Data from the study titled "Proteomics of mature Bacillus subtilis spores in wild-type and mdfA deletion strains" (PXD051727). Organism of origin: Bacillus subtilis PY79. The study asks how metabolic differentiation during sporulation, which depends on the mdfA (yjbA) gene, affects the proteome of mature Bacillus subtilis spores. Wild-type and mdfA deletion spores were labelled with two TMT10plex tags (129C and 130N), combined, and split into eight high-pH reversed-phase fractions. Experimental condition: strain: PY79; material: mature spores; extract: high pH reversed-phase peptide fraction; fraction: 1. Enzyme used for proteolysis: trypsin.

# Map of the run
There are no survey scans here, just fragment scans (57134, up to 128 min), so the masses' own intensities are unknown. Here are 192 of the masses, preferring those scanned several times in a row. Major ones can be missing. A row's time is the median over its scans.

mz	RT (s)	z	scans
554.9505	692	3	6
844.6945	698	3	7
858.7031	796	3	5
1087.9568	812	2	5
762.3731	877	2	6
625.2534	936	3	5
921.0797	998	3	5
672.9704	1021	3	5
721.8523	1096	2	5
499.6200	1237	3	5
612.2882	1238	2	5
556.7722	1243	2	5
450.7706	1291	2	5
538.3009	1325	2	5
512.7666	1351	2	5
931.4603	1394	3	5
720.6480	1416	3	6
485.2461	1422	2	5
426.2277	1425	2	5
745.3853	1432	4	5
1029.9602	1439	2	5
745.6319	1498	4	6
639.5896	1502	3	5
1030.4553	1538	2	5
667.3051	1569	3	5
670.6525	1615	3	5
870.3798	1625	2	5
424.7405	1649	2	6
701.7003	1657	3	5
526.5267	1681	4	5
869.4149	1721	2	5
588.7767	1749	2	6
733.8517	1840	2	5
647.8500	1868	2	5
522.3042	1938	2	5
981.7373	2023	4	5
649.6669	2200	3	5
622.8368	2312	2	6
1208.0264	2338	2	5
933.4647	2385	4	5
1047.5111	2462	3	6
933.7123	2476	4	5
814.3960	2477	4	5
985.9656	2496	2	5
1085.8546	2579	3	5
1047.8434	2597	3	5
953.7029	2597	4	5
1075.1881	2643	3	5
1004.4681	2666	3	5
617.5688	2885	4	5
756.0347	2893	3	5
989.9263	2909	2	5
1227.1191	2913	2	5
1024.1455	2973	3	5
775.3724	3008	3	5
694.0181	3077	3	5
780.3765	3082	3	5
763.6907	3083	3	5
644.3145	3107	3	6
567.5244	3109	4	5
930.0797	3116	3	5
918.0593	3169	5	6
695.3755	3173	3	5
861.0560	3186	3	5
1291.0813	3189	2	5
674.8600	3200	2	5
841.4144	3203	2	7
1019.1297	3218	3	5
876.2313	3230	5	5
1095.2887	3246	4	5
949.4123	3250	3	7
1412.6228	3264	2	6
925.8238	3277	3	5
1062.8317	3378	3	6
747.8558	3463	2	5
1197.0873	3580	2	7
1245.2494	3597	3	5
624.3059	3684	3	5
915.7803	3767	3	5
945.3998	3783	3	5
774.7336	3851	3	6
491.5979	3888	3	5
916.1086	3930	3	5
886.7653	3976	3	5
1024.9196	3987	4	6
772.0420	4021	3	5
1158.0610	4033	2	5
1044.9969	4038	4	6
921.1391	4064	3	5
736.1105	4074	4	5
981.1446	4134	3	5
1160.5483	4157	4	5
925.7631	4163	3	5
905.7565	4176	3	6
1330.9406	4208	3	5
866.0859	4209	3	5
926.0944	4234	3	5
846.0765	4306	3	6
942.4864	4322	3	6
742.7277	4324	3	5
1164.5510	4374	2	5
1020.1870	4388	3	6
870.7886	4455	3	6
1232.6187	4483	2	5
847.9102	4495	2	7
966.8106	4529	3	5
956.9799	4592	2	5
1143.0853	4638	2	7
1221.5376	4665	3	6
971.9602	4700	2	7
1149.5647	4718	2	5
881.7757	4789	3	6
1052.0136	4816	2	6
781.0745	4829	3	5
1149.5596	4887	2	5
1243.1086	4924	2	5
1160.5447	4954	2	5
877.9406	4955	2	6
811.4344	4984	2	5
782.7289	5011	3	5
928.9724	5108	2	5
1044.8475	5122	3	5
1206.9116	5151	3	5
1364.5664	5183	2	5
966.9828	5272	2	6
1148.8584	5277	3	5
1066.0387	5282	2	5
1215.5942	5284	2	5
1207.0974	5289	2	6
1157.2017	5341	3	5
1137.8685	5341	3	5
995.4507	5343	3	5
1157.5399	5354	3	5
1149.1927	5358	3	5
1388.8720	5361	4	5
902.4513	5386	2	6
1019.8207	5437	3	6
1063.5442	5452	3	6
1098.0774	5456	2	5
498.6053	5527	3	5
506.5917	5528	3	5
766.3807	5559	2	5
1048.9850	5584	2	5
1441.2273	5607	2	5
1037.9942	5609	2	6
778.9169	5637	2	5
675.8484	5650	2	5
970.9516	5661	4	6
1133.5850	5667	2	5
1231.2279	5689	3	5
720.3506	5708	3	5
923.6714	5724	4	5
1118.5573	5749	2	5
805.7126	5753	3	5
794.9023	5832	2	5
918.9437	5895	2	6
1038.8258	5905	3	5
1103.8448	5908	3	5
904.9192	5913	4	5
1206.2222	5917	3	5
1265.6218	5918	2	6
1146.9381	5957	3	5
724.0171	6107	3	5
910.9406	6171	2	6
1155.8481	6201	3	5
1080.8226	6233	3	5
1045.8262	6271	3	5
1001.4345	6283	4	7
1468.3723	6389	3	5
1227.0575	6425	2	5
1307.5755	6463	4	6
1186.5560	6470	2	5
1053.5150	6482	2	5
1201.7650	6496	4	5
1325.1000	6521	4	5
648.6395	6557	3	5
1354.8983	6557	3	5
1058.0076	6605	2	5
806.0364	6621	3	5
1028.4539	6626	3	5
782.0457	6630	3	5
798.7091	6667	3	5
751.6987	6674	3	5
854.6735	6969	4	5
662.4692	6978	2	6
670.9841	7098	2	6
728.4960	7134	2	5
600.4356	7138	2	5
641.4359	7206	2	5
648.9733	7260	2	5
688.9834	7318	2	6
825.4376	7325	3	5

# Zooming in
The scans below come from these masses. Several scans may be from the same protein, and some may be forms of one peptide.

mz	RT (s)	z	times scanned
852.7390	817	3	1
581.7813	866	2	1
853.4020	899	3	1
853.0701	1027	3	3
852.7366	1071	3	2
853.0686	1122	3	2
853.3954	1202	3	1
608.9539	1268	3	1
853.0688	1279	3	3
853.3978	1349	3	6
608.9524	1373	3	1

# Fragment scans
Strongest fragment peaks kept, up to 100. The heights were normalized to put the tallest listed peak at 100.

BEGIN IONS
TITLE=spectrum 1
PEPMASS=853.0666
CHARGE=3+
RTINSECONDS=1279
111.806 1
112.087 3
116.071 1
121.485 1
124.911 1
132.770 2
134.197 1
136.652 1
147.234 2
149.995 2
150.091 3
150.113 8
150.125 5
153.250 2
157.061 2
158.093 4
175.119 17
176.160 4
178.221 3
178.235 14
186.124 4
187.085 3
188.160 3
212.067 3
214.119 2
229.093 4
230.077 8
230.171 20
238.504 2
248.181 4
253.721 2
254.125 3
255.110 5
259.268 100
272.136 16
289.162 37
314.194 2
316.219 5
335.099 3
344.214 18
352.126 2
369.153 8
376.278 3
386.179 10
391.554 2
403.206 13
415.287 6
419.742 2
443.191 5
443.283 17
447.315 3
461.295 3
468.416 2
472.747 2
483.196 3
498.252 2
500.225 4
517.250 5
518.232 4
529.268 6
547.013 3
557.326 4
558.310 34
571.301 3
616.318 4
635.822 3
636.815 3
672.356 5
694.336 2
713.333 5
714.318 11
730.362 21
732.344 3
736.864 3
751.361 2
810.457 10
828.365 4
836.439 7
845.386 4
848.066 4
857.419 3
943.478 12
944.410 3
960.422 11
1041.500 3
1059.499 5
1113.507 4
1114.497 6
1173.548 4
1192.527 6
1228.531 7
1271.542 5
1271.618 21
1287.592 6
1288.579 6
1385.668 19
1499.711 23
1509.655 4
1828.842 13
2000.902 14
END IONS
Peak assignments: 175.119 -> y1+ +R; 289.162 -> y2+ +N; 403.206 -> y3+ +N; 517.250 -> y4+ +N; 616.318 -> y5+ +V; 730.362 -> y6+ +N; 845.386 -> y7+ +D; 344.214 -> b1+ +(tmt)-N; 443.283 -> b2+ +V; 558.310 -> b3+ +N(deam); 672.356 -> b4+ +N; 943.478 -> b6+ +RD; 529.268 -> b7++ +N; 1271.618 -> b9+ +VD; 1385.668 -> b10+ +N; 1499.711 -> b11+ +N; 158.093 -> y1-NH3+; 272.136 -> y2-NH3+; 386.179 -> y3-NH3+; 500.225 -> y4-NH3+; 713.333 -> y6-NH3+; 828.365 -> y7-NH3+; 316.219 -> a1+; 415.287 -> a2+; 186.124 -> internal NV-CO; 214.119 -> internal NV; 229.093 -> internal NN; 230.077 -> internal N(deam)N; 443.191 -> internal NVDN; 112.087 -> R-NH3 immonium; 230.171 -> cleaved tag
Possible identities:
#1 (tmt)-NVN(deam)NRDNVDNNVNDNVNNNR, probability 60%
#2 (tmt)-NVNN(deam)RDNVDNNVNDNVNNNR, probability 35%
The site of the modification is ambiguous.
From: Probable spore germination lipoprotein YhcN (yhcN, P54598)

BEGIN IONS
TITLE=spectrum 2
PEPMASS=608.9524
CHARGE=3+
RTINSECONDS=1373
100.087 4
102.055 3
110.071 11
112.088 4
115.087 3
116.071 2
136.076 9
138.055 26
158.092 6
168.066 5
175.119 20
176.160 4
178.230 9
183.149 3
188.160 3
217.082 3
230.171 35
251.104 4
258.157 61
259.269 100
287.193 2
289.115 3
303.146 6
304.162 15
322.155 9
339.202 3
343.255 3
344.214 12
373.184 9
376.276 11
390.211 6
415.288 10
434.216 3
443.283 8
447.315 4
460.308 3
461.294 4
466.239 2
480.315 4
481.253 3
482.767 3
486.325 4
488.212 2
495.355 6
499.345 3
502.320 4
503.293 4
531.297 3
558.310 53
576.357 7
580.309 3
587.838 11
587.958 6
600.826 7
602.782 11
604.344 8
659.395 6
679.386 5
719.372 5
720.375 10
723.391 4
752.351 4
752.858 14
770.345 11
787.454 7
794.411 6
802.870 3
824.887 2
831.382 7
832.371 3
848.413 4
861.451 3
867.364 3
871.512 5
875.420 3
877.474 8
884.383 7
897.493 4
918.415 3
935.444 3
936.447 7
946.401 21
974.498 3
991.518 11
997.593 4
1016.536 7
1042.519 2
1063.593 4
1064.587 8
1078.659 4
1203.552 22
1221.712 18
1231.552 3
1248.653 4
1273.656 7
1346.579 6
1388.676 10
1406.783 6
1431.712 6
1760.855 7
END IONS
Peak assignments: 175.119 -> y1+ +R; 322.155 -> y2+ +M(ox); 344.214 -> b1+ +(tmt)-N; 443.283 -> b2+ +V; 558.310 -> b3+ +N(deam); 877.474 -> b5+ +YR; 991.518 -> b6+ +N; 580.309 -> b8++ +PA; 1273.656 -> b9+ +N; 1388.676 -> b10+ +D; 752.351 -> b11++ +D; 158.092 -> y1-NH3+; 258.157 -> y2-CH4SO+; 373.184 -> y3-CH4SO+; 488.212 -> y4-CH4SO+; 770.345 -> y7-CH4SO+; 884.383 -> y8-CH4SO+; 1203.552 -> y10-CH4SO+; 974.498 -> b6-NH3+; 415.288 -> a2+; 112.088 -> R-NH3 immonium; 136.076 -> Y immonium; 230.171 -> cleaved tag
Possible identities:
#1 (tmt)-NVN(deam)YRNPANDDM(ox)R, probability 99%
From: Probable spore germination lipoprotein YhcN (yhcN, P54598)

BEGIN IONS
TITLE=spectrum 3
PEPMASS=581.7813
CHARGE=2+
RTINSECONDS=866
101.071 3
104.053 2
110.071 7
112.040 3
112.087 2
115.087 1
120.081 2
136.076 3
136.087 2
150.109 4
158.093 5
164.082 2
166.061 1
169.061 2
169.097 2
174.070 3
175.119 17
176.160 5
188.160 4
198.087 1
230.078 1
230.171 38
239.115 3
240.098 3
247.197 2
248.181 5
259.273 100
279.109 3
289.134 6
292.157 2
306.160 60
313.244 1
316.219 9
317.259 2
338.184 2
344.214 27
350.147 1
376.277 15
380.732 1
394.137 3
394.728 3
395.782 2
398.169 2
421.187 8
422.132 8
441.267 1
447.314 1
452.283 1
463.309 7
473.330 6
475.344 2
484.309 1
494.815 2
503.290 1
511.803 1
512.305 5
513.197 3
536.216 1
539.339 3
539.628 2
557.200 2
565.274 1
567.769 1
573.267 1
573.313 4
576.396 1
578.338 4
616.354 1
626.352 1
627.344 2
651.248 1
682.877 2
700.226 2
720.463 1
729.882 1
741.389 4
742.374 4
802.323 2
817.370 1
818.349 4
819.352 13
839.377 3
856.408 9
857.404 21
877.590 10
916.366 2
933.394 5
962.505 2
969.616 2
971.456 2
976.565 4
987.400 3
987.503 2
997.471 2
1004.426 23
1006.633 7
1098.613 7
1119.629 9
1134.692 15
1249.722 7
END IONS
Peak assignments: 175.119 -> y1+ +R; 306.160 -> y2+ +M; 421.187 -> y3+ +D; 536.216 -> y4+ +D; 818.349 -> y7+ +PAN; 344.214 -> b1+ +(tmt)-N; 441.267 -> b2+ +P; 512.305 -> b3+ +A; 626.352 -> b4+ +N; 856.408 -> b6+ +DD; 158.093 -> y1-NH3+; 289.134 -> y2-NH3+; 839.377 -> b6-NH3+; 316.219 -> a1+; 484.309 -> a3+; 398.169 -> internal PAND; 513.197 -> internal PANDD; 104.053 -> M immonium; 112.087 -> R-NH3 immonium; 230.171 -> cleaved tag; 819.352 -> y7+ M+1; 857.404 -> b6+ M+1
Possible identities:
#1 (tmt)-NPANDDMR at M+1, probability 99%
From: Probable spore germination lipoprotein YhcN (yhcN, P54598)

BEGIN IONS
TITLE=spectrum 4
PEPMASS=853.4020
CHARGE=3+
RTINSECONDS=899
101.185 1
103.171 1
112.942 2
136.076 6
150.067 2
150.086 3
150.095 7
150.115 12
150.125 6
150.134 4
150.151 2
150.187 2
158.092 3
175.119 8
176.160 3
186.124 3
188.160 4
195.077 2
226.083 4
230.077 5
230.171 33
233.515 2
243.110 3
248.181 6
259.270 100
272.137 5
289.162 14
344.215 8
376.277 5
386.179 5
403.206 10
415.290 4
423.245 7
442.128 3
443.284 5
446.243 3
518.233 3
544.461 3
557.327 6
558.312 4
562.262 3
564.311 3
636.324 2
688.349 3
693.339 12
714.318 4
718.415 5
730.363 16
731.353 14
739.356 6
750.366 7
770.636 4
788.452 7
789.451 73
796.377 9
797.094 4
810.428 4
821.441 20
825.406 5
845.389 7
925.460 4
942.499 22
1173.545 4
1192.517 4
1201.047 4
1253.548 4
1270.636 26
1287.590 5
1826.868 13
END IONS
Peak assignments: 175.119 -> y1+ +R; 289.162 -> y2+ +N; 403.206 -> y3+ +N; 518.233 -> y4+ +N(deam); 731.353 -> y6+ +NV; 1173.545 -> y10+; 1287.590 -> y11+ +N; 344.215 -> b1+ +(tmt)-N; 443.284 -> b2+ +V; 557.327 -> b3+ +N; 942.499 -> b6+ +NRD; 1270.636 -> b9+ +NVD; 1826.868 -> b14+; 158.092 -> y1-NH3+; 272.137 -> y2-NH3+; 386.179 -> y3-NH3+; 714.318 -> y6-NH3+; 925.460 -> b6-NH3+; 415.290 -> a2+; 230.171 -> cleaved tag
Possible identities:
#1 (tmt)-NVNNRDNVDNNVNDNVN(deam)NNR at M+1, probability 70%
#2 (tmt)-NVNNRDNVDN(deam)NVNDNVN(deam)NNR, probability 5%
#3 (tmt)-NVNNRDN(deam)VDNNVNDNVN(deam)NNR, probability 5%
From: Probable spore germination lipoprotein YhcN (yhcN, P54598)

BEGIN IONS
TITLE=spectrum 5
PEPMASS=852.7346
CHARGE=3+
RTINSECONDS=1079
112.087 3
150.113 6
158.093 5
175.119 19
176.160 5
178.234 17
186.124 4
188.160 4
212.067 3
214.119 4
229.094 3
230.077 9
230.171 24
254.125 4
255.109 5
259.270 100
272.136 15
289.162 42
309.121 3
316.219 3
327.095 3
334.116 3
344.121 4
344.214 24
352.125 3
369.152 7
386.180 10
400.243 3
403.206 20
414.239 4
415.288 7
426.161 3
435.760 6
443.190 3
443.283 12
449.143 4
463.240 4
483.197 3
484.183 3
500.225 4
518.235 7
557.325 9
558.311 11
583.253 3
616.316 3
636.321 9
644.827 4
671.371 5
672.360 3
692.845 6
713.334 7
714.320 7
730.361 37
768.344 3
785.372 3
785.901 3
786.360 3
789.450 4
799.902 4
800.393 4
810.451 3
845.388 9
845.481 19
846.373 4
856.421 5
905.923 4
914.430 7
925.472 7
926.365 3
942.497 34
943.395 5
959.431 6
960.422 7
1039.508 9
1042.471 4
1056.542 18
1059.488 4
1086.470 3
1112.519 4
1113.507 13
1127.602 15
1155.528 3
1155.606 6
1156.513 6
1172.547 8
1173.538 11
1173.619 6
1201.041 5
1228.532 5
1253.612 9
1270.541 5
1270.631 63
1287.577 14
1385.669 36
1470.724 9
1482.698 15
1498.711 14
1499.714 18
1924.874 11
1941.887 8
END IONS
Peak assignments: 175.119 -> y1+ +R; 289.162 -> y2+ +N; 403.206 -> y3+ +N; 616.316 -> y5+ +VN; 730.361 -> y6+ +N; 845.388 -> y7+ +D; 959.431 -> y8+ +N; 1172.547 -> y10+ +NV; 344.214 -> b1+ +(tmt)-N; 443.283 -> b2+ +V; 557.325 -> b3+ +N; 671.371 -> b4+ +N; 414.239 -> b5++ +R; 942.497 -> b6+ +D; 1056.542 -> b7+ +N; 1155.606 -> b8+ +V; 1270.631 -> b9+ +D; 692.845 -> b10++ +N; 1498.711 -> b11+ +N; 856.421 -> b13++ +VN; 158.093 -> y1-NH3+; 272.136 -> y2-NH3+; 386.180 -> y3-NH3+; 500.225 -> y4-NH3+; 713.334 -> y6-NH3+; 810.451 -> b5-NH3+; 925.472 -> b6-NH3+; 463.240 -> b6-NH3++; 1039.508 -> b7-NH3+; 1253.612 -> b9-NH3+; 316.219 -> a1+; 415.288 -> a2+; 1470.724 -> a11+; 186.124 -> internal VN-CO; 214.119 -> internal VN; 229.094 -> internal NN; 230.077 -> internal DN; 344.121 -> internal DNN; 443.190 -> internal NVDN; 112.087 -> R-NH3 immonium; 230.171 -> cleaved tag; 1499.714 -> b11+ M+1
Possible identities:
#1 (tmt)-NVNNRDNVDNNVNDNVNNNR, probability 90%
From: Probable spore germination lipoprotein YhcN (yhcN, P54598)

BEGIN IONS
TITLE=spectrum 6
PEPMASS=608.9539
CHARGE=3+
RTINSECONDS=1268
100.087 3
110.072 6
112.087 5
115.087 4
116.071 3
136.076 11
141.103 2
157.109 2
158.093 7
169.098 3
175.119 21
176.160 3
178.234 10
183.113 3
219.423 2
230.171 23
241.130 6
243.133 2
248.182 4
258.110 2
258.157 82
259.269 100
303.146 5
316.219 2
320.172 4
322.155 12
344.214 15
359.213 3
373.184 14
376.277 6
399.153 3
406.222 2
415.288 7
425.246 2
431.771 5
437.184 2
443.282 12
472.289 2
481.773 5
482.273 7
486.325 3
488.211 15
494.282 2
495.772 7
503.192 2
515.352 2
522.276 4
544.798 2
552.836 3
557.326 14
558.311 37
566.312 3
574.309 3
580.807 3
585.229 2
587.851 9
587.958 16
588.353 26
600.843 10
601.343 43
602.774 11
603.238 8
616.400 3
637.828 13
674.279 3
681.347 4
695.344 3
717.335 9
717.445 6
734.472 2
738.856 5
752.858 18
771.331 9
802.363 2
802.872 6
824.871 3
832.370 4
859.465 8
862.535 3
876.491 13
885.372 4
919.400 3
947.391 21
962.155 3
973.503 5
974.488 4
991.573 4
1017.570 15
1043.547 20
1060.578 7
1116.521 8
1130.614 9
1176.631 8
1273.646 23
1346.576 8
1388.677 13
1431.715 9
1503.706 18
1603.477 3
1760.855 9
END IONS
The same precursor as scan 2, but 2 min earlier. A modification may sit on another residue here, which would move the fragments between the two sites. The peaks in common include scan 2's b1+, b2+, b9+, b10+, y1+ and y2+.
Peak assignments: 175.119 -> y1+ +R; 322.155 -> y2+ +M(ox); 437.184 -> y3+ +D; 344.214 -> b1+ +(tmt)-N; 443.282 -> b2+ +V; 557.326 -> b3+ +N; 876.491 -> b5+ +YR; 495.772 -> b6++ +N; 1273.646 -> b9+ +PAN(deam); 1388.677 -> b10+ +D; 1503.706 -> b11+ +D; 157.109 -> y1-H2O+; 158.093 -> y1-NH3+; 258.157 -> y2-CH4SO+; 373.184 -> y3-CH4SO+; 488.211 -> y4-CH4SO+; 603.238 -> y5-CH4SO+; 674.279 -> y6-CH4SO+; 771.331 -> y7-CH4SO+; 885.372 -> y8-CH4SO+; 859.465 -> b5-NH3+; 973.503 -> b6-NH3+; 316.219 -> a1+; 415.288 -> a2+; 399.153 -> internal PAN(deam)D; 112.087 -> R-NH3 immonium; 136.076 -> Y immonium; 230.171 -> cleaved tag
Possible identities:
#1 (tmt)-NVNYRNPAN(deam)DDM(ox)R, probability 90%
#2 (tmt)-NVNYRN(deam)PANDDM(ox)R, probability 5%
The site of the modification is ambiguous.
From: Probable spore germination lipoprotein YhcN (yhcN, P54598)

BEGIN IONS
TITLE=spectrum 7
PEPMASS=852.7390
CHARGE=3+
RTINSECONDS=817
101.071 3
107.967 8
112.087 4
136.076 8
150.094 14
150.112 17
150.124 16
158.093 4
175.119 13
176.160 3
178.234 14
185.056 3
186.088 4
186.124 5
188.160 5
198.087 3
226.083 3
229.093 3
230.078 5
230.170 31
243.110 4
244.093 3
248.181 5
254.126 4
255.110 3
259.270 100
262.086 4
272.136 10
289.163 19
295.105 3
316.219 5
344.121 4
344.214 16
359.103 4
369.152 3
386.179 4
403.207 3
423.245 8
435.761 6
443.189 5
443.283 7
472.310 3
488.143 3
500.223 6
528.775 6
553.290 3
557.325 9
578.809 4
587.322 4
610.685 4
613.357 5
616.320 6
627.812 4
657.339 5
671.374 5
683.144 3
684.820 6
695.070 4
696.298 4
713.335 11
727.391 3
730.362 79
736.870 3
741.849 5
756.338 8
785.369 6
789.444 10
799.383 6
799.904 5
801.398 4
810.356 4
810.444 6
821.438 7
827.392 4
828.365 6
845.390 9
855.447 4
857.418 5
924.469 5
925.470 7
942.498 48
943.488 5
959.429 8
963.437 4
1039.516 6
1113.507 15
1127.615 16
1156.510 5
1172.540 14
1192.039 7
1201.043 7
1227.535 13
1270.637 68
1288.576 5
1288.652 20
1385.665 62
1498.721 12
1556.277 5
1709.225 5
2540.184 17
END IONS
The same precursor as scan 5, but 4 min earlier. Recurring here: that scan's y1+, y2+, y3+, y5+, y6+, y7+, y8+ and y10+.
Peak assignments: 175.119 -> y1+ +R; 289.163 -> y2+ +N; 403.207 -> y3+ +N; 616.320 -> y5+ +VN; 730.362 -> y6+ +N; 845.390 -> y7+ +D; 959.429 -> y8+ +N; 1172.540 -> y10+ +NV; 344.214 -> b1+ +(tmt)-N; 443.283 -> b2+ +V; 557.325 -> b3+ +N; 671.374 -> b4+ +N; 942.498 -> b6+ +RD; 528.775 -> b7++ +N; 1270.637 -> b9+ +VD; 1498.721 -> b11+ +NN; 158.093 -> y1-NH3+; 272.136 -> y2-NH3+; 386.179 -> y3-NH3+; 500.223 -> y4-NH3+; 713.335 -> y6-NH3+; 828.365 -> y7-NH3+; 810.444 -> b5-NH3+; 925.470 -> b6-NH3+; 1039.516 -> b7-NH3+; 316.219 -> a1+; 229.093 -> internal NN; 230.078 -> internal DN; 344.121 -> internal DNN; 443.189 -> internal NVDN; 112.087 -> R-NH3 immonium; 230.170 -> cleaved tag
Possible identities:
#1 (tmt)-NVNNRDNVDNNVNDNVNNNR, probability 99%
From: Probable spore germination lipoprotein YhcN (yhcN, P54598)

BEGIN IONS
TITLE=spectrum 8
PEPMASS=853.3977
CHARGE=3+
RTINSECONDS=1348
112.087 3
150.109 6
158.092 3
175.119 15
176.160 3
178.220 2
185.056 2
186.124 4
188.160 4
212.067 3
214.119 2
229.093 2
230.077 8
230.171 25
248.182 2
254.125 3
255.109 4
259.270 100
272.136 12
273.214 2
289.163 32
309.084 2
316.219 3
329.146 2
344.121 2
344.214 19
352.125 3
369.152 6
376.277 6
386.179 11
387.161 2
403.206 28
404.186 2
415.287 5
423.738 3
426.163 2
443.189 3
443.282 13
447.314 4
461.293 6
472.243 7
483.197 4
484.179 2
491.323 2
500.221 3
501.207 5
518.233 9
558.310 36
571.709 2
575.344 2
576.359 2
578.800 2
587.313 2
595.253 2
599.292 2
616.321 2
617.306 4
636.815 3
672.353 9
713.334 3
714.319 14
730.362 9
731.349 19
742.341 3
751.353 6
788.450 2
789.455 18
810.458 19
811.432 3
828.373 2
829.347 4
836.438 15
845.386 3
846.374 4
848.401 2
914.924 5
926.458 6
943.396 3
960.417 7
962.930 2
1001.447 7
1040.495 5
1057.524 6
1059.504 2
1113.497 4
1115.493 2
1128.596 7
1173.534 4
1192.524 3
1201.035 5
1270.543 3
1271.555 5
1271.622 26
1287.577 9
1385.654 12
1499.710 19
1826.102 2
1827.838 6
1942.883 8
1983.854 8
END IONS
Compared with scan 7, this peptide measures about 1.98 Da heavier. Recurring here: that scan's b1+, b2+, y1+, y2+ and y3+.
Peak assignments: 175.119 -> y1+ +R; 289.163 -> y2+ +N; 403.206 -> y3+ +N; 518.233 -> y4+ +N(deam); 617.306 -> y5+ +V; 731.349 -> y6+ +N; 846.374 -> y7+ +D; 960.417 -> y8+ +N; 1173.534 -> y10+ +NV; 1287.577 -> y11+ +N; 344.214 -> b1+ +(tmt)-N; 443.282 -> b2+ +V; 558.310 -> b3+ +N(deam); 672.353 -> b4+ +N; 472.243 -> b6++ +RD; 1057.524 -> b7+ +N; 578.800 -> b8++ +V; 1271.622 -> b9+ +D; 1385.654 -> b10+ +N; 1499.710 -> b11+ +N; 1827.838 -> b14+ +VND; 158.092 -> y1-NH3+; 272.136 -> y2-NH3+; 386.179 -> y3-NH3+; 500.221 -> y4-H2O+; 501.207 -> y4-NH3+; 714.319 -> y6-NH3+; 829.347 -> y7-NH3+; 943.396 -> y8-NH3+; 1270.543 -> y11-NH3+; 1983.854 -> y17-NH3+; 811.432 -> b5-NH3+; 926.458 -> b6-NH3+; 1040.495 -> b7-NH3+; 848.401 -> b13-NH3++; 962.930 -> b15-NH3++; 316.219 -> a1+; 415.287 -> a2+; 186.124 -> internal NV-CO; 214.119 -> internal NV; 229.093 -> internal NN; 230.077 -> internal N(deam)N; 329.146 -> internal VN(deam)N; 344.121 -> internal DNN; 443.189 -> internal NVDN; 112.087 -> R-NH3 immonium; 230.171 -> cleaved tag; 1271.555 -> y11-NH3+ M+1
Possible identities:
#1 (tmt)-NVN(deam)NRDNVDNNVNDNVN(deam)NNR, probability 75%
#2 (tmt)-NVN(deam)NRDNVDNNVNDNVNN(deam)NR, probability 20%
The site of the modification is ambiguous.
From: Probable spore germination lipoprotein YhcN (yhcN, P54598)

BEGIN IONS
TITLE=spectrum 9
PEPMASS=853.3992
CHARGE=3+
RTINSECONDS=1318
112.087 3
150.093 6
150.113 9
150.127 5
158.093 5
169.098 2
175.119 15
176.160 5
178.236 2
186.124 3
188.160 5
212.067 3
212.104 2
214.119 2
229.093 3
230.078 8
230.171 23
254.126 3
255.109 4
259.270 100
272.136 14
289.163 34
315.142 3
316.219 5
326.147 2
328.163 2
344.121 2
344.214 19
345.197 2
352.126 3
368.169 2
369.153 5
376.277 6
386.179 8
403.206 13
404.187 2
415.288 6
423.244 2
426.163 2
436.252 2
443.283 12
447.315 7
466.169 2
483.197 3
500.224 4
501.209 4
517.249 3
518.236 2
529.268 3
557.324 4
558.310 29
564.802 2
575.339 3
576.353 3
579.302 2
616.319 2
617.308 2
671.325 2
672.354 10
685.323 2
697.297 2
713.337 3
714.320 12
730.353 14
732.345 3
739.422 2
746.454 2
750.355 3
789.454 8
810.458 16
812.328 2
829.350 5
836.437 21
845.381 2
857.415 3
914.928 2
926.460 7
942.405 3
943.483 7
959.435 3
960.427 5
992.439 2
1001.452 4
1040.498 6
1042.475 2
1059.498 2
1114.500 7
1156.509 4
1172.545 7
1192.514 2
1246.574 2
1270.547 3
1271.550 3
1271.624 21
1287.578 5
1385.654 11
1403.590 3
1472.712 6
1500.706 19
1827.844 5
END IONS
Against scan 7, this peptide measures about 1.98 Da heavier. The peaks in common include scan 7's b1+, b2+, y1+, y2+, y3+, y5+, y6+ and y7+.
Peak assignments: 175.119 -> y1+ +R; 289.163 -> y2+ +N; 403.206 -> y3+ +N; 517.249 -> y4+ +N; 616.319 -> y5+ +V; 730.353 -> y6+ +N; 845.381 -> y7+ +D; 960.427 -> y8+ +N(deam); 1059.498 -> y9+ +V; 1287.578 -> y11+ +NN; 344.214 -> b1+ +(tmt)-N; 443.283 -> b2+ +V; 558.310 -> b3+ +N(deam); 672.354 -> b4+ +N; 943.483 -> b6+ +RD; 529.268 -> b7++ +N; 1271.624 -> b9+ +VD; 1385.654 -> b10+ +N; 750.355 -> b11++ +N; 857.415 -> b13++ +VN(deam); 914.928 -> b14++ +D; 158.093 -> y1-NH3+; 272.136 -> y2-NH3+; 386.179 -> y3-NH3+; 500.224 -> y4-NH3+; 713.337 -> y6-NH3+; 942.405 -> y8-H2O+; 1156.509 -> y10-NH3+; 1270.547 -> y11-NH3+; 992.439 -> y17-NH3++; 926.460 -> b6-NH3+; 1040.498 -> b7-NH3+; 316.219 -> a1+; 415.288 -> a2+; 186.124 -> internal NV-CO; 214.119 -> internal NV; 229.093 -> internal NN; 230.078 -> internal N(deam)N; 328.163 -> internal NNV; 344.121 -> internal DNN; 501.209 -> internal N(deam)NRD; 112.087 -> R-NH3 immonium; 230.171 -> cleaved tag; 1271.550 -> y11-NH3+ M+1
Possible identities:
#1 (tmt)-NVN(deam)NRDNVDNNVN(deam)DNVNNNR, probability 55%
#2 (tmt)-NVNN(deam)RDNVDNNVN(deam)DNVNNNR, probability 30%
#3 (tmt)-NVN(deam)NRDNVDNNVNDNVN(deam)NNR, probability 5%
The site of the modification is ambiguous.
From: Probable spore germination lipoprotein YhcN (yhcN, P54598)

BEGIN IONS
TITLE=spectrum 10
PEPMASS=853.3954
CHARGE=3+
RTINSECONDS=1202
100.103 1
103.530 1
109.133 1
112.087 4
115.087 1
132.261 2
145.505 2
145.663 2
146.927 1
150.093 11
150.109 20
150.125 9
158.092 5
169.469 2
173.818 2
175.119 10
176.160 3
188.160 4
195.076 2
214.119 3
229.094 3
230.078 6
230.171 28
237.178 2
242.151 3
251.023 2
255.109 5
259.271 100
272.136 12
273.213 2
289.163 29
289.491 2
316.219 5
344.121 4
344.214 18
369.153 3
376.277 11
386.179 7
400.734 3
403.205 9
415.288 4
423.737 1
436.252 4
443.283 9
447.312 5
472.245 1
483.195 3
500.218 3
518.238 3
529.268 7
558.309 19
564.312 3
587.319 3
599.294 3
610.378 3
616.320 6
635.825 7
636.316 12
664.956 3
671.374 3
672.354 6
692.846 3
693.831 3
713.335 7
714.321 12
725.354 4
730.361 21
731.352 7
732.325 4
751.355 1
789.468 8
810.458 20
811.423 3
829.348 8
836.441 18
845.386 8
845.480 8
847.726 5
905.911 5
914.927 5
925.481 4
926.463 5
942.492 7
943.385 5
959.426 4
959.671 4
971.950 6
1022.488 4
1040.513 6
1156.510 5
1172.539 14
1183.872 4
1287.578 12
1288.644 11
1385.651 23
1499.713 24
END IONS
Relative to scan 7, the neutral mass is about 1.97 Da heavier. Recurring here: scan 7's y1+, y2+, y3+, y5+, y6+, y7+, y8+ and y10+.
Peak assignments: 175.119 -> y1+ +R; 289.163 -> y2+ +N; 403.205 -> y3+ +N; 616.320 -> y5+ +VN; 730.361 -> y6+ +N; 845.386 -> y7+ +D; 959.426 -> y8+ +N; 1172.539 -> y10+ +NV; 1287.578 -> y11+ +N(deam); 344.214 -> b1+ +(tmt)-N; 443.283 -> b2+ +V; 558.309 -> b3+ +N(deam); 672.354 -> b4+ +N; 472.245 -> b6++ +RD; 529.268 -> b7++ +N; 636.316 -> b9++ +VD; 693.831 -> b10++ +N(deam); 914.927 -> b14++; 971.950 -> b15++ +N; 158.092 -> y1-NH3+; 272.136 -> y2-NH3+; 386.179 -> y3-NH3+; 500.218 -> y4-NH3+; 599.294 -> y5-NH3+; 713.335 -> y6-NH3+; 810.458 -> b5-H2O+; 811.423 -> b5-NH3+; 925.481 -> b6-H2O+; 926.463 -> b6-NH3+; 1040.513 -> b7-NH3+; 905.911 -> b14-H2O++; 316.219 -> a1+; 415.288 -> a2+; 847.726 -> precursor-NH3+++; 344.121 -> internal NDN; 112.087 -> R-NH3 immonium; 230.171 -> cleaved tag
Possible identities:
#1 (tmt)-NVN(deam)NRDNVDN(deam)NVNDNVNNNR, probability 85%
#2 (tmt)-NVN(deam)NRDNVDNNVN(deam)DNVNNNR, probability 10%
The site of the modification is ambiguous.
From: Probable spore germination lipoprotein YhcN (yhcN, P54598)

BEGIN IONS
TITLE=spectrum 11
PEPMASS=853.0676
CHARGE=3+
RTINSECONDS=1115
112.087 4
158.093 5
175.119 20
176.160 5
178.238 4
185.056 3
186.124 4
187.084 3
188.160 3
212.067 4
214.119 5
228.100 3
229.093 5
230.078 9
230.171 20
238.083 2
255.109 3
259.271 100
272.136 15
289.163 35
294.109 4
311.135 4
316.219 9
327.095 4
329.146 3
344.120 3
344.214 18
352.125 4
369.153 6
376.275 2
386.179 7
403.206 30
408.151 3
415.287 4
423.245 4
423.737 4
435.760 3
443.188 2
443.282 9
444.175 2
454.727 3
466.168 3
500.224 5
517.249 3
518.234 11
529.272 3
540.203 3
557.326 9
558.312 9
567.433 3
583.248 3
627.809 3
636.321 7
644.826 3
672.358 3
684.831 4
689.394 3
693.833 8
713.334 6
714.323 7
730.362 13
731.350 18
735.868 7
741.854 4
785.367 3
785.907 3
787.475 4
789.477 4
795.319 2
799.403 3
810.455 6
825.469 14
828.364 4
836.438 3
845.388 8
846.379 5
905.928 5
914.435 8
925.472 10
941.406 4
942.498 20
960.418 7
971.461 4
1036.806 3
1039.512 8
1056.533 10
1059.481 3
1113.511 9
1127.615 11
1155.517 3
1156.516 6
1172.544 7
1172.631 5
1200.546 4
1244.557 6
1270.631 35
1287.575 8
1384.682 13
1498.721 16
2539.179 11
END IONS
Compared with scan 10, the neutral mass is about 0.98 Da lighter. Recurring here: scan 10's b1+, b2+, y1+, y2+, y3+, y6+, y7+ and y11+. Shifted by that mass, divided by the ion's charge: scan 10's b3+ to 557.326, b14++ to 914.435.
Peak assignments: 175.119 -> y1+ +R; 289.163 -> y2+ +N; 403.206 -> y3+ +N; 517.249 -> y4+ +N; 730.362 -> y6+ +NV; 845.388 -> y7+ +D; 960.418 -> y8+ +N(deam); 1059.481 -> y9+ +V; 1287.575 -> y11+ +NN; 344.214 -> b1+ +(tmt)-N; 443.282 -> b2+ +V; 557.326 -> b3+ +N; 942.498 -> b6+ +NRD; 1056.533 -> b7+ +N; 1270.631 -> b9+ +VD; 1384.682 -> b10+ +N; 1498.721 -> b11+ +N; 799.403 -> b12++ +V; 914.435 -> b14++ +N(deam)D; 158.093 -> y1-NH3+; 272.136 -> y2-NH3+; 386.179 -> y3-NH3+; 500.224 -> y4-NH3+; 713.334 -> y6-NH3+; 828.364 -> y7-NH3+; 1155.517 -> y10-H2O+; 925.472 -> b6-NH3+; 1039.512 -> b7-NH3+; 316.219 -> a1+; 415.287 -> a2+; 186.124 -> internal VN-CO; 214.119 -> internal VN; 229.093 -> internal NN; 230.078 -> internal DN; 329.146 -> internal DNV; 344.120 -> internal DNN; 443.188 -> internal NVDN; 444.175 -> internal DNVD; 112.087 -> R-NH3 immonium; 230.171 -> cleaved tag
Possible identities:
#1 (tmt)-NVNNRDNVDNNVN(deam)DNVNNNR, probability 98%
From: Probable spore germination lipoprotein YhcN (yhcN, P54598)

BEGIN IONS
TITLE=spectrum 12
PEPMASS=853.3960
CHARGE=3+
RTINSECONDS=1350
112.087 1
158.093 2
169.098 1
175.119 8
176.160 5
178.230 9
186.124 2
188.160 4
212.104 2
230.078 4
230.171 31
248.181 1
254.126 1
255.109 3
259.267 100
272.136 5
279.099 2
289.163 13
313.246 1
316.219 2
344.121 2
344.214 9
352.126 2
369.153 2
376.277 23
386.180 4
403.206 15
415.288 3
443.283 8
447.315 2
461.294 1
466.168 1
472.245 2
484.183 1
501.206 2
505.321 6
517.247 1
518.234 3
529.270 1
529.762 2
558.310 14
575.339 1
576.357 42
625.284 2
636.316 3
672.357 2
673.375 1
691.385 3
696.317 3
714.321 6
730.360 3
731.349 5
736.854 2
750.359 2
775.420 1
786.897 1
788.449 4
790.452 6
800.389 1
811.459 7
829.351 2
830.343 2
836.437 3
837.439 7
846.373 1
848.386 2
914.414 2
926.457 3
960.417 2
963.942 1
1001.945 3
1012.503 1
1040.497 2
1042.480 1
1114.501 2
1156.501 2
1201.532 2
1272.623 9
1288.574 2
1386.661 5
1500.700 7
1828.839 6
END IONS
Same precursor as scan 10, but 2 min later. A modification may sit on another residue here, which would move the fragments between the two sites. Recurring here: scan 10's b3+, b4+, b6++, b7++, b9++, y1+, y2+ and y3+.
Peak assignments: 175.119 -> y1+ +R; 289.163 -> y2+ +N; 403.206 -> y3+ +N; 518.234 -> y4+ +N(deam); 731.349 -> y6+ +NV; 846.373 -> y7+ +D; 960.417 -> y8+ +N; 344.214 -> b1+ +(tmt)-N; 443.283 -> b2+ +V; 558.310 -> b3+ +N(deam); 672.357 -> b4+ +N; 472.245 -> b6++ +RD; 529.270 -> b7++ +N; 636.316 -> b9++ +VD; 750.359 -> b11++ +NN; 158.093 -> y1-NH3+; 272.136 -> y2-NH3+; 386.180 -> y3-NH3+; 501.206 -> y4-NH3+; 714.321 -> y6-NH3+; 829.351 -> y7-NH3+; 1156.501 -> y10-NH3+; 926.457 -> b6-NH3+; 1040.497 -> b7-NH3+; 316.219 -> a1+; 415.288 -> a2+; 344.121 -> internal DNN; 112.087 -> R-NH3 immonium; 230.171 -> cleaved tag
Possible identities:
#1 (tmt)-NVN(deam)NRDNVDNNVNDNVN(deam)NNR, probability 95%
From: Probable spore germination lipoprotein YhcN (yhcN, P54598)

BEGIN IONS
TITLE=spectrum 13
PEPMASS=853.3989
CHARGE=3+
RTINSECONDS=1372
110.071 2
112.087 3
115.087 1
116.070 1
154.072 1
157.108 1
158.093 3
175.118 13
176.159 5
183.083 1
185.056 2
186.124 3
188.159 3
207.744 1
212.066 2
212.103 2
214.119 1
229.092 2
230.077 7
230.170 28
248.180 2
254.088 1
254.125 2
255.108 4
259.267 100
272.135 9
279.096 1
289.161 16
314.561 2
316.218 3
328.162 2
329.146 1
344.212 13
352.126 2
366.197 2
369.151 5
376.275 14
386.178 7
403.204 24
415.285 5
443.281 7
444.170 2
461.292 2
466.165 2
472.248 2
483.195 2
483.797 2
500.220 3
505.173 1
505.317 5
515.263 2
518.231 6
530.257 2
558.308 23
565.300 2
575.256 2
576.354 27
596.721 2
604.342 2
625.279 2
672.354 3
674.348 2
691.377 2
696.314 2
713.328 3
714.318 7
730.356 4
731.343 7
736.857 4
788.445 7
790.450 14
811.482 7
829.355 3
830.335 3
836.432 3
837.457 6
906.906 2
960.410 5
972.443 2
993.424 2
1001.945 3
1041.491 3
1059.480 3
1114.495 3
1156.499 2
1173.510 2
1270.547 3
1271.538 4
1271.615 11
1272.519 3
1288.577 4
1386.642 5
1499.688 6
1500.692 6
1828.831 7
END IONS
Same precursor as scan 12 and at about the same time. Recurring here: that scan's b3+, b4+, y1+, y2+, y3+, y4+, y6+ and y8+.
Peak assignments: 175.118 -> y1+ +R; 289.161 -> y2+ +N; 403.204 -> y3+ +N; 518.231 -> y4+ +N(deam); 731.343 -> y6+ +NV; 960.410 -> y8+ +ND; 1059.480 -> y9+ +V; 344.212 -> b1+ +(tmt)-N; 443.281 -> b2+ +V; 558.308 -> b3+ +N(deam); 672.354 -> b4+ +N; 1271.615 -> b9+; 1499.688 -> b11+ +NN; 157.108 -> y1-H2O+; 158.093 -> y1-NH3+; 272.135 -> y2-NH3+; 386.178 -> y3-NH3+; 500.220 -> y4-H2O+; 714.318 -> y6-NH3+; 1156.499 -> y10-NH3+; 1270.547 -> y11-NH3+; 316.218 -> a1+; 415.285 -> a2+; 328.162 -> internal NNV; 329.146 -> internal VN(deam)N; 444.170 -> internal DNVD; 112.087 -> R-NH3 immonium; 230.170 -> cleaved tag; 1500.692 -> b11+ M+1
Possible identities:
#1 (tmt)-NVN(deam)NRDNVDNNVNDNVN(deam)NNR, probability 90%
From: Probable spore germination lipoprotein YhcN (yhcN, P54598)

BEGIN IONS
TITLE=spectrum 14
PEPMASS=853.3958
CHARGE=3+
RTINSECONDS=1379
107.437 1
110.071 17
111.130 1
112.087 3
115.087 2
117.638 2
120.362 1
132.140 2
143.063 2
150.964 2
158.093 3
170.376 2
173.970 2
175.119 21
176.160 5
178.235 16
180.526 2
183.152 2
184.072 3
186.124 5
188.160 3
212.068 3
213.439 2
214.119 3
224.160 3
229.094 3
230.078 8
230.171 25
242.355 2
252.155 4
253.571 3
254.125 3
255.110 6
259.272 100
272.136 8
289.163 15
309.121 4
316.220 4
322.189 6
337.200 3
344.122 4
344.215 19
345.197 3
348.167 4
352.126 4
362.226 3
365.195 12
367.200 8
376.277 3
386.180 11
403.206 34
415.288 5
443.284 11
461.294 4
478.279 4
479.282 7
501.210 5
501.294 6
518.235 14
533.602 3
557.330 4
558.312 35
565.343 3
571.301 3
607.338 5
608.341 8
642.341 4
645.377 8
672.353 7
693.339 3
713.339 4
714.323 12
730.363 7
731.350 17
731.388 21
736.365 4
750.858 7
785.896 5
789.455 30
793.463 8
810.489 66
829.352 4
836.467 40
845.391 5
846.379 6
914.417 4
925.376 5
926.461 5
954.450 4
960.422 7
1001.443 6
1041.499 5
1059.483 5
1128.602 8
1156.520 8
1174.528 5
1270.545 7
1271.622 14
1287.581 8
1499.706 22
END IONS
The same precursor as scan 12 and at about the same time. The peaks in common include scan 12's b4+, y1+, y2+, y3+, y4+, y6+, y7+ and y8+.
Peak assignments: 175.119 -> y1+ +R; 289.163 -> y2+ +N; 403.206 -> y3+ +N; 518.235 -> y4+ +N(deam); 731.350 -> y6+ +NV; 846.379 -> y7+ +D; 960.422 -> y8+ +N; 1059.483 -> y9+ +V; 1287.581 -> y11+ +NN; 344.215 -> b1+ +(tmt)-N; 443.284 -> b2+ +V; 558.312 -> b3+ +N(deam); 672.353 -> b4+ +N; 1271.622 -> b9+; 693.339 -> b10++ +N; 1499.706 -> b11+ +N; 914.417 -> b14++ +VND; 158.093 -> y1-NH3+; 272.136 -> y2-NH3+; 386.180 -> y3-NH3+; 501.210 -> y4-NH3+; 714.323 -> y6-NH3+; 829.352 -> y7-NH3+; 1156.520 -> y10-NH3+; 1270.545 -> y11-NH3+; 926.461 -> b6-NH3+; 316.220 -> a1+; 415.288 -> a2+; 344.122 -> internal DNN; 112.087 -> R-NH3 immonium; 230.171 -> cleaved tag
Possible identities:
#1 (tmt)-NVN(deam)NRDNVDNNVNDNVN(deam)NNR, probability 55%
#2 (tmt)-NVNN(deam)RDNVDNNVNDNVN(deam)NNR, probability 40%
The site of the modification is ambiguous.
From: Probable spore germination lipoprotein YhcN (yhcN, P54598)

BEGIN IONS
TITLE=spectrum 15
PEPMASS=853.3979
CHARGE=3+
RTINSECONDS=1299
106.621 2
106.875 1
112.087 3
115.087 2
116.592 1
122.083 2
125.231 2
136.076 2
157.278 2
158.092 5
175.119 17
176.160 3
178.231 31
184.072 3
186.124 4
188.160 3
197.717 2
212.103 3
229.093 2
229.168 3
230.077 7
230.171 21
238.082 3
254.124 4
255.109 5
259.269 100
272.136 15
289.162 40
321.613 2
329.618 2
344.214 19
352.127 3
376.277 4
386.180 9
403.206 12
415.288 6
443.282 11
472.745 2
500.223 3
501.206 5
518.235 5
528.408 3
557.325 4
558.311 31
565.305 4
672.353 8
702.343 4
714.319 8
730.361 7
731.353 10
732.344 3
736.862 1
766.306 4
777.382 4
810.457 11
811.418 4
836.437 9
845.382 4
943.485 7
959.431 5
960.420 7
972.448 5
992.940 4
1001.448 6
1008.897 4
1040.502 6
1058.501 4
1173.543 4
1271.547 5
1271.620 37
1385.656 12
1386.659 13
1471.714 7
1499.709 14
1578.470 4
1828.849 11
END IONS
Peak assignments: 175.119 -> y1+ +R; 289.162 -> y2+ +N; 403.206 -> y3+ +N; 518.235 -> y4+ +N(deam); 731.353 -> y6+ +NV; 960.420 -> y8+ +ND; 344.214 -> b1+ +(tmt)-N; 443.282 -> b2+ +V; 558.311 -> b3+ +N(deam); 672.353 -> b4+ +N; 943.485 -> b6+ +RD; 1271.620 -> b9+ +NVD; 1385.656 -> b10+ +N; 1499.709 -> b11+ +N; 158.092 -> y1-NH3+; 272.136 -> y2-NH3+; 386.180 -> y3-NH3+; 500.223 -> y4-H2O+; 501.206 -> y4-NH3+; 714.319 -> y6-NH3+; 1040.502 -> b7-NH3+; 415.288 -> a2+; 1471.714 -> a11+; 229.093 -> internal NN; 230.077 -> internal N(deam)N; 112.087 -> R-NH3 immonium; 230.171 -> cleaved tag; 1386.659 -> b10+ M+1
Possible identities:
#1 (tmt)-NVN(deam)NRDNVDNNVNDNVN(deam)NNR, probability 45%
#2 (tmt)-NVNN(deam)RDNVDNNVNDNVN(deam)NNR, probability 35%
#3 (tmt)-NVN(deam)NRDNVDNNVNDNVNN(deam)NR, probability 10%
#4 (tmt)-NVNN(deam)RDNVDNNVNDNVNN(deam)NR, probability 5%
The site of the modification is ambiguous.
From: Probable spore germination lipoprotein YhcN (yhcN, P54598)

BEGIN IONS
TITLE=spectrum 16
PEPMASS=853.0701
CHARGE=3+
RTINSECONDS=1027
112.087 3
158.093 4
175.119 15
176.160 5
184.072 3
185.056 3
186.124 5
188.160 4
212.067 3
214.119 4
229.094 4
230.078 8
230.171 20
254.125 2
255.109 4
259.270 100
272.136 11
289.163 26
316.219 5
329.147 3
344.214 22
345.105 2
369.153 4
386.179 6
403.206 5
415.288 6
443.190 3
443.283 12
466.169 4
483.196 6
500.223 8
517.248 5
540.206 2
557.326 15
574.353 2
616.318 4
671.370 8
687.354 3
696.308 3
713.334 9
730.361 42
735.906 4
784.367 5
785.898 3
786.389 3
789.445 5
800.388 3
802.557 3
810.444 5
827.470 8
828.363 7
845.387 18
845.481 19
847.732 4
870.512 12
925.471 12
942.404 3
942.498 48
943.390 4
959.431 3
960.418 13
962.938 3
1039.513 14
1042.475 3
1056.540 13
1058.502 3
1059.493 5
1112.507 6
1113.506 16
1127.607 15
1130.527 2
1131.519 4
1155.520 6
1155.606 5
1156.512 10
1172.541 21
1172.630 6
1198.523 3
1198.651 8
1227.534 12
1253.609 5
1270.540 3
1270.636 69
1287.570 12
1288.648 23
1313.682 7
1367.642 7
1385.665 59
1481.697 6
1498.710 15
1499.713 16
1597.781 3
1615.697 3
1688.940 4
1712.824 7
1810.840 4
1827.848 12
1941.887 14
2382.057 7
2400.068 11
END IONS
The same precursor as scan 11. A modification may sit on another residue here, which would move the fragments between the two sites. The peaks in common include scan 11's b9+, y1+, y2+, y3+, y4+, y6+, y7+ and y11+.
Peak assignments: 175.119 -> y1+ +R; 289.163 -> y2+ +N; 403.206 -> y3+ +N; 517.248 -> y4+ +N; 616.318 -> y5+ +V; 730.361 -> y6+ +N; 845.387 -> y7+ +D; 959.431 -> y8+ +N; 1058.502 -> y9+ +V; 1172.541 -> y10+ +N; 1287.570 -> y11+ +N(deam); 1615.697 -> y14+ +NVD; 344.214 -> b1+ +(tmt)-N; 443.283 -> b2+ +V; 557.326 -> b3+ +N; 671.370 -> b4+ +N; 827.470 -> b5+ +R; 942.498 -> b6+ +D; 1056.540 -> b7+ +N; 1155.606 -> b8+ +V; 1270.636 -> b9+ +D; 1385.665 -> b10+ +N(deam); 1499.713 -> b11+ +N; 1712.824 -> b13+ +VN; 1827.848 -> b14+ +D; 1941.887 -> b15+ +N; 158.093 -> y1-NH3+; 272.136 -> y2-NH3+; 386.179 -> y3-NH3+; 500.223 -> y4-NH3+; 713.334 -> y6-NH3+; 828.363 -> y7-NH3+; 942.404 -> y8-NH3+; 1155.520 -> y10-NH3+; 1270.540 -> y11-NH3+; 810.444 -> b5-NH3+; 925.471 -> b6-NH3+; 1039.513 -> b7-NH3+; 1253.609 -> b9-NH3+; 1367.642 -> b10-H2O+; 1481.697 -> b11-H2O+; 962.938 -> b15-NH3++; 316.219 -> a1+; 415.288 -> a2+; 1127.607 -> a8+; 186.124 -> internal VN-CO; 214.119 -> internal VN; 229.094 -> internal NN; 230.078 -> internal DN; 329.147 -> internal DNV; 345.105 -> internal DN(deam)N; 443.190 -> internal N(deam)NVN; 112.087 -> R-NH3 immonium; 230.171 -> cleaved tag
Possible identities:
#1 (tmt)-NVNNRDNVDN(deam)NVNDNVNNNR, probability 50%
#2 (tmt)-NVNNRDNVDNNVN(deam)DNVNNNR, probability 45%
The site of the modification is ambiguous.
From: Probable spore germination lipoprotein YhcN (yhcN, P54598)

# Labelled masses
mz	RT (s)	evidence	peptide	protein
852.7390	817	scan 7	(tmt)-NVNNRDNVDNNVNDNVNNNR	yhcN
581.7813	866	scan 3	(tmt)-NPANDDMR at M+1	yhcN
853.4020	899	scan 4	(tmt)-NVNNRDNVDNNVNDNVN(deam)NNR at M+1 (modification uncertain)	yhcN
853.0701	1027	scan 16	(tmt)-NVNNRDNVDN(deam)NVNDNVNNNR (site uncertain)	yhcN
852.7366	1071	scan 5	(tmt)-NVNNRDNVDNNVNDNVNNNR	yhcN
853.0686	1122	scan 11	(tmt)-NVNNRDNVDNNVN(deam)DNVNNNR	yhcN
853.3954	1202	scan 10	(tmt)-NVN(deam)NRDNVDN(deam)NVNDNVNNNR (site uncertain)	yhcN
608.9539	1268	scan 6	(tmt)-NVNYRNPAN(deam)DDM(ox)R (site uncertain)	yhcN
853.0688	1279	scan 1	(tmt)-NVN(deam)NRDNVDNNVNDNVNNNR (site uncertain)	yhcN
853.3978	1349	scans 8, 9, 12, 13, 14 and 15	(tmt)-NVN(deam)NRDNVDNNVNDNVN(deam)NNR	yhcN
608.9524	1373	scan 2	(tmt)-NVN(deam)YRNPANDDM(ox)R	yhcN

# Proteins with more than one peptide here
- Scans 1, 2, 3, 4, 5, 6, 7, 8, 9, 10, 11, 12, 13, 14, 15 and 16: 3 peptides of Probable spore germination lipoprotein YhcN (yhcN, P54598). These scans cover residues 38-70 of its 189 residues.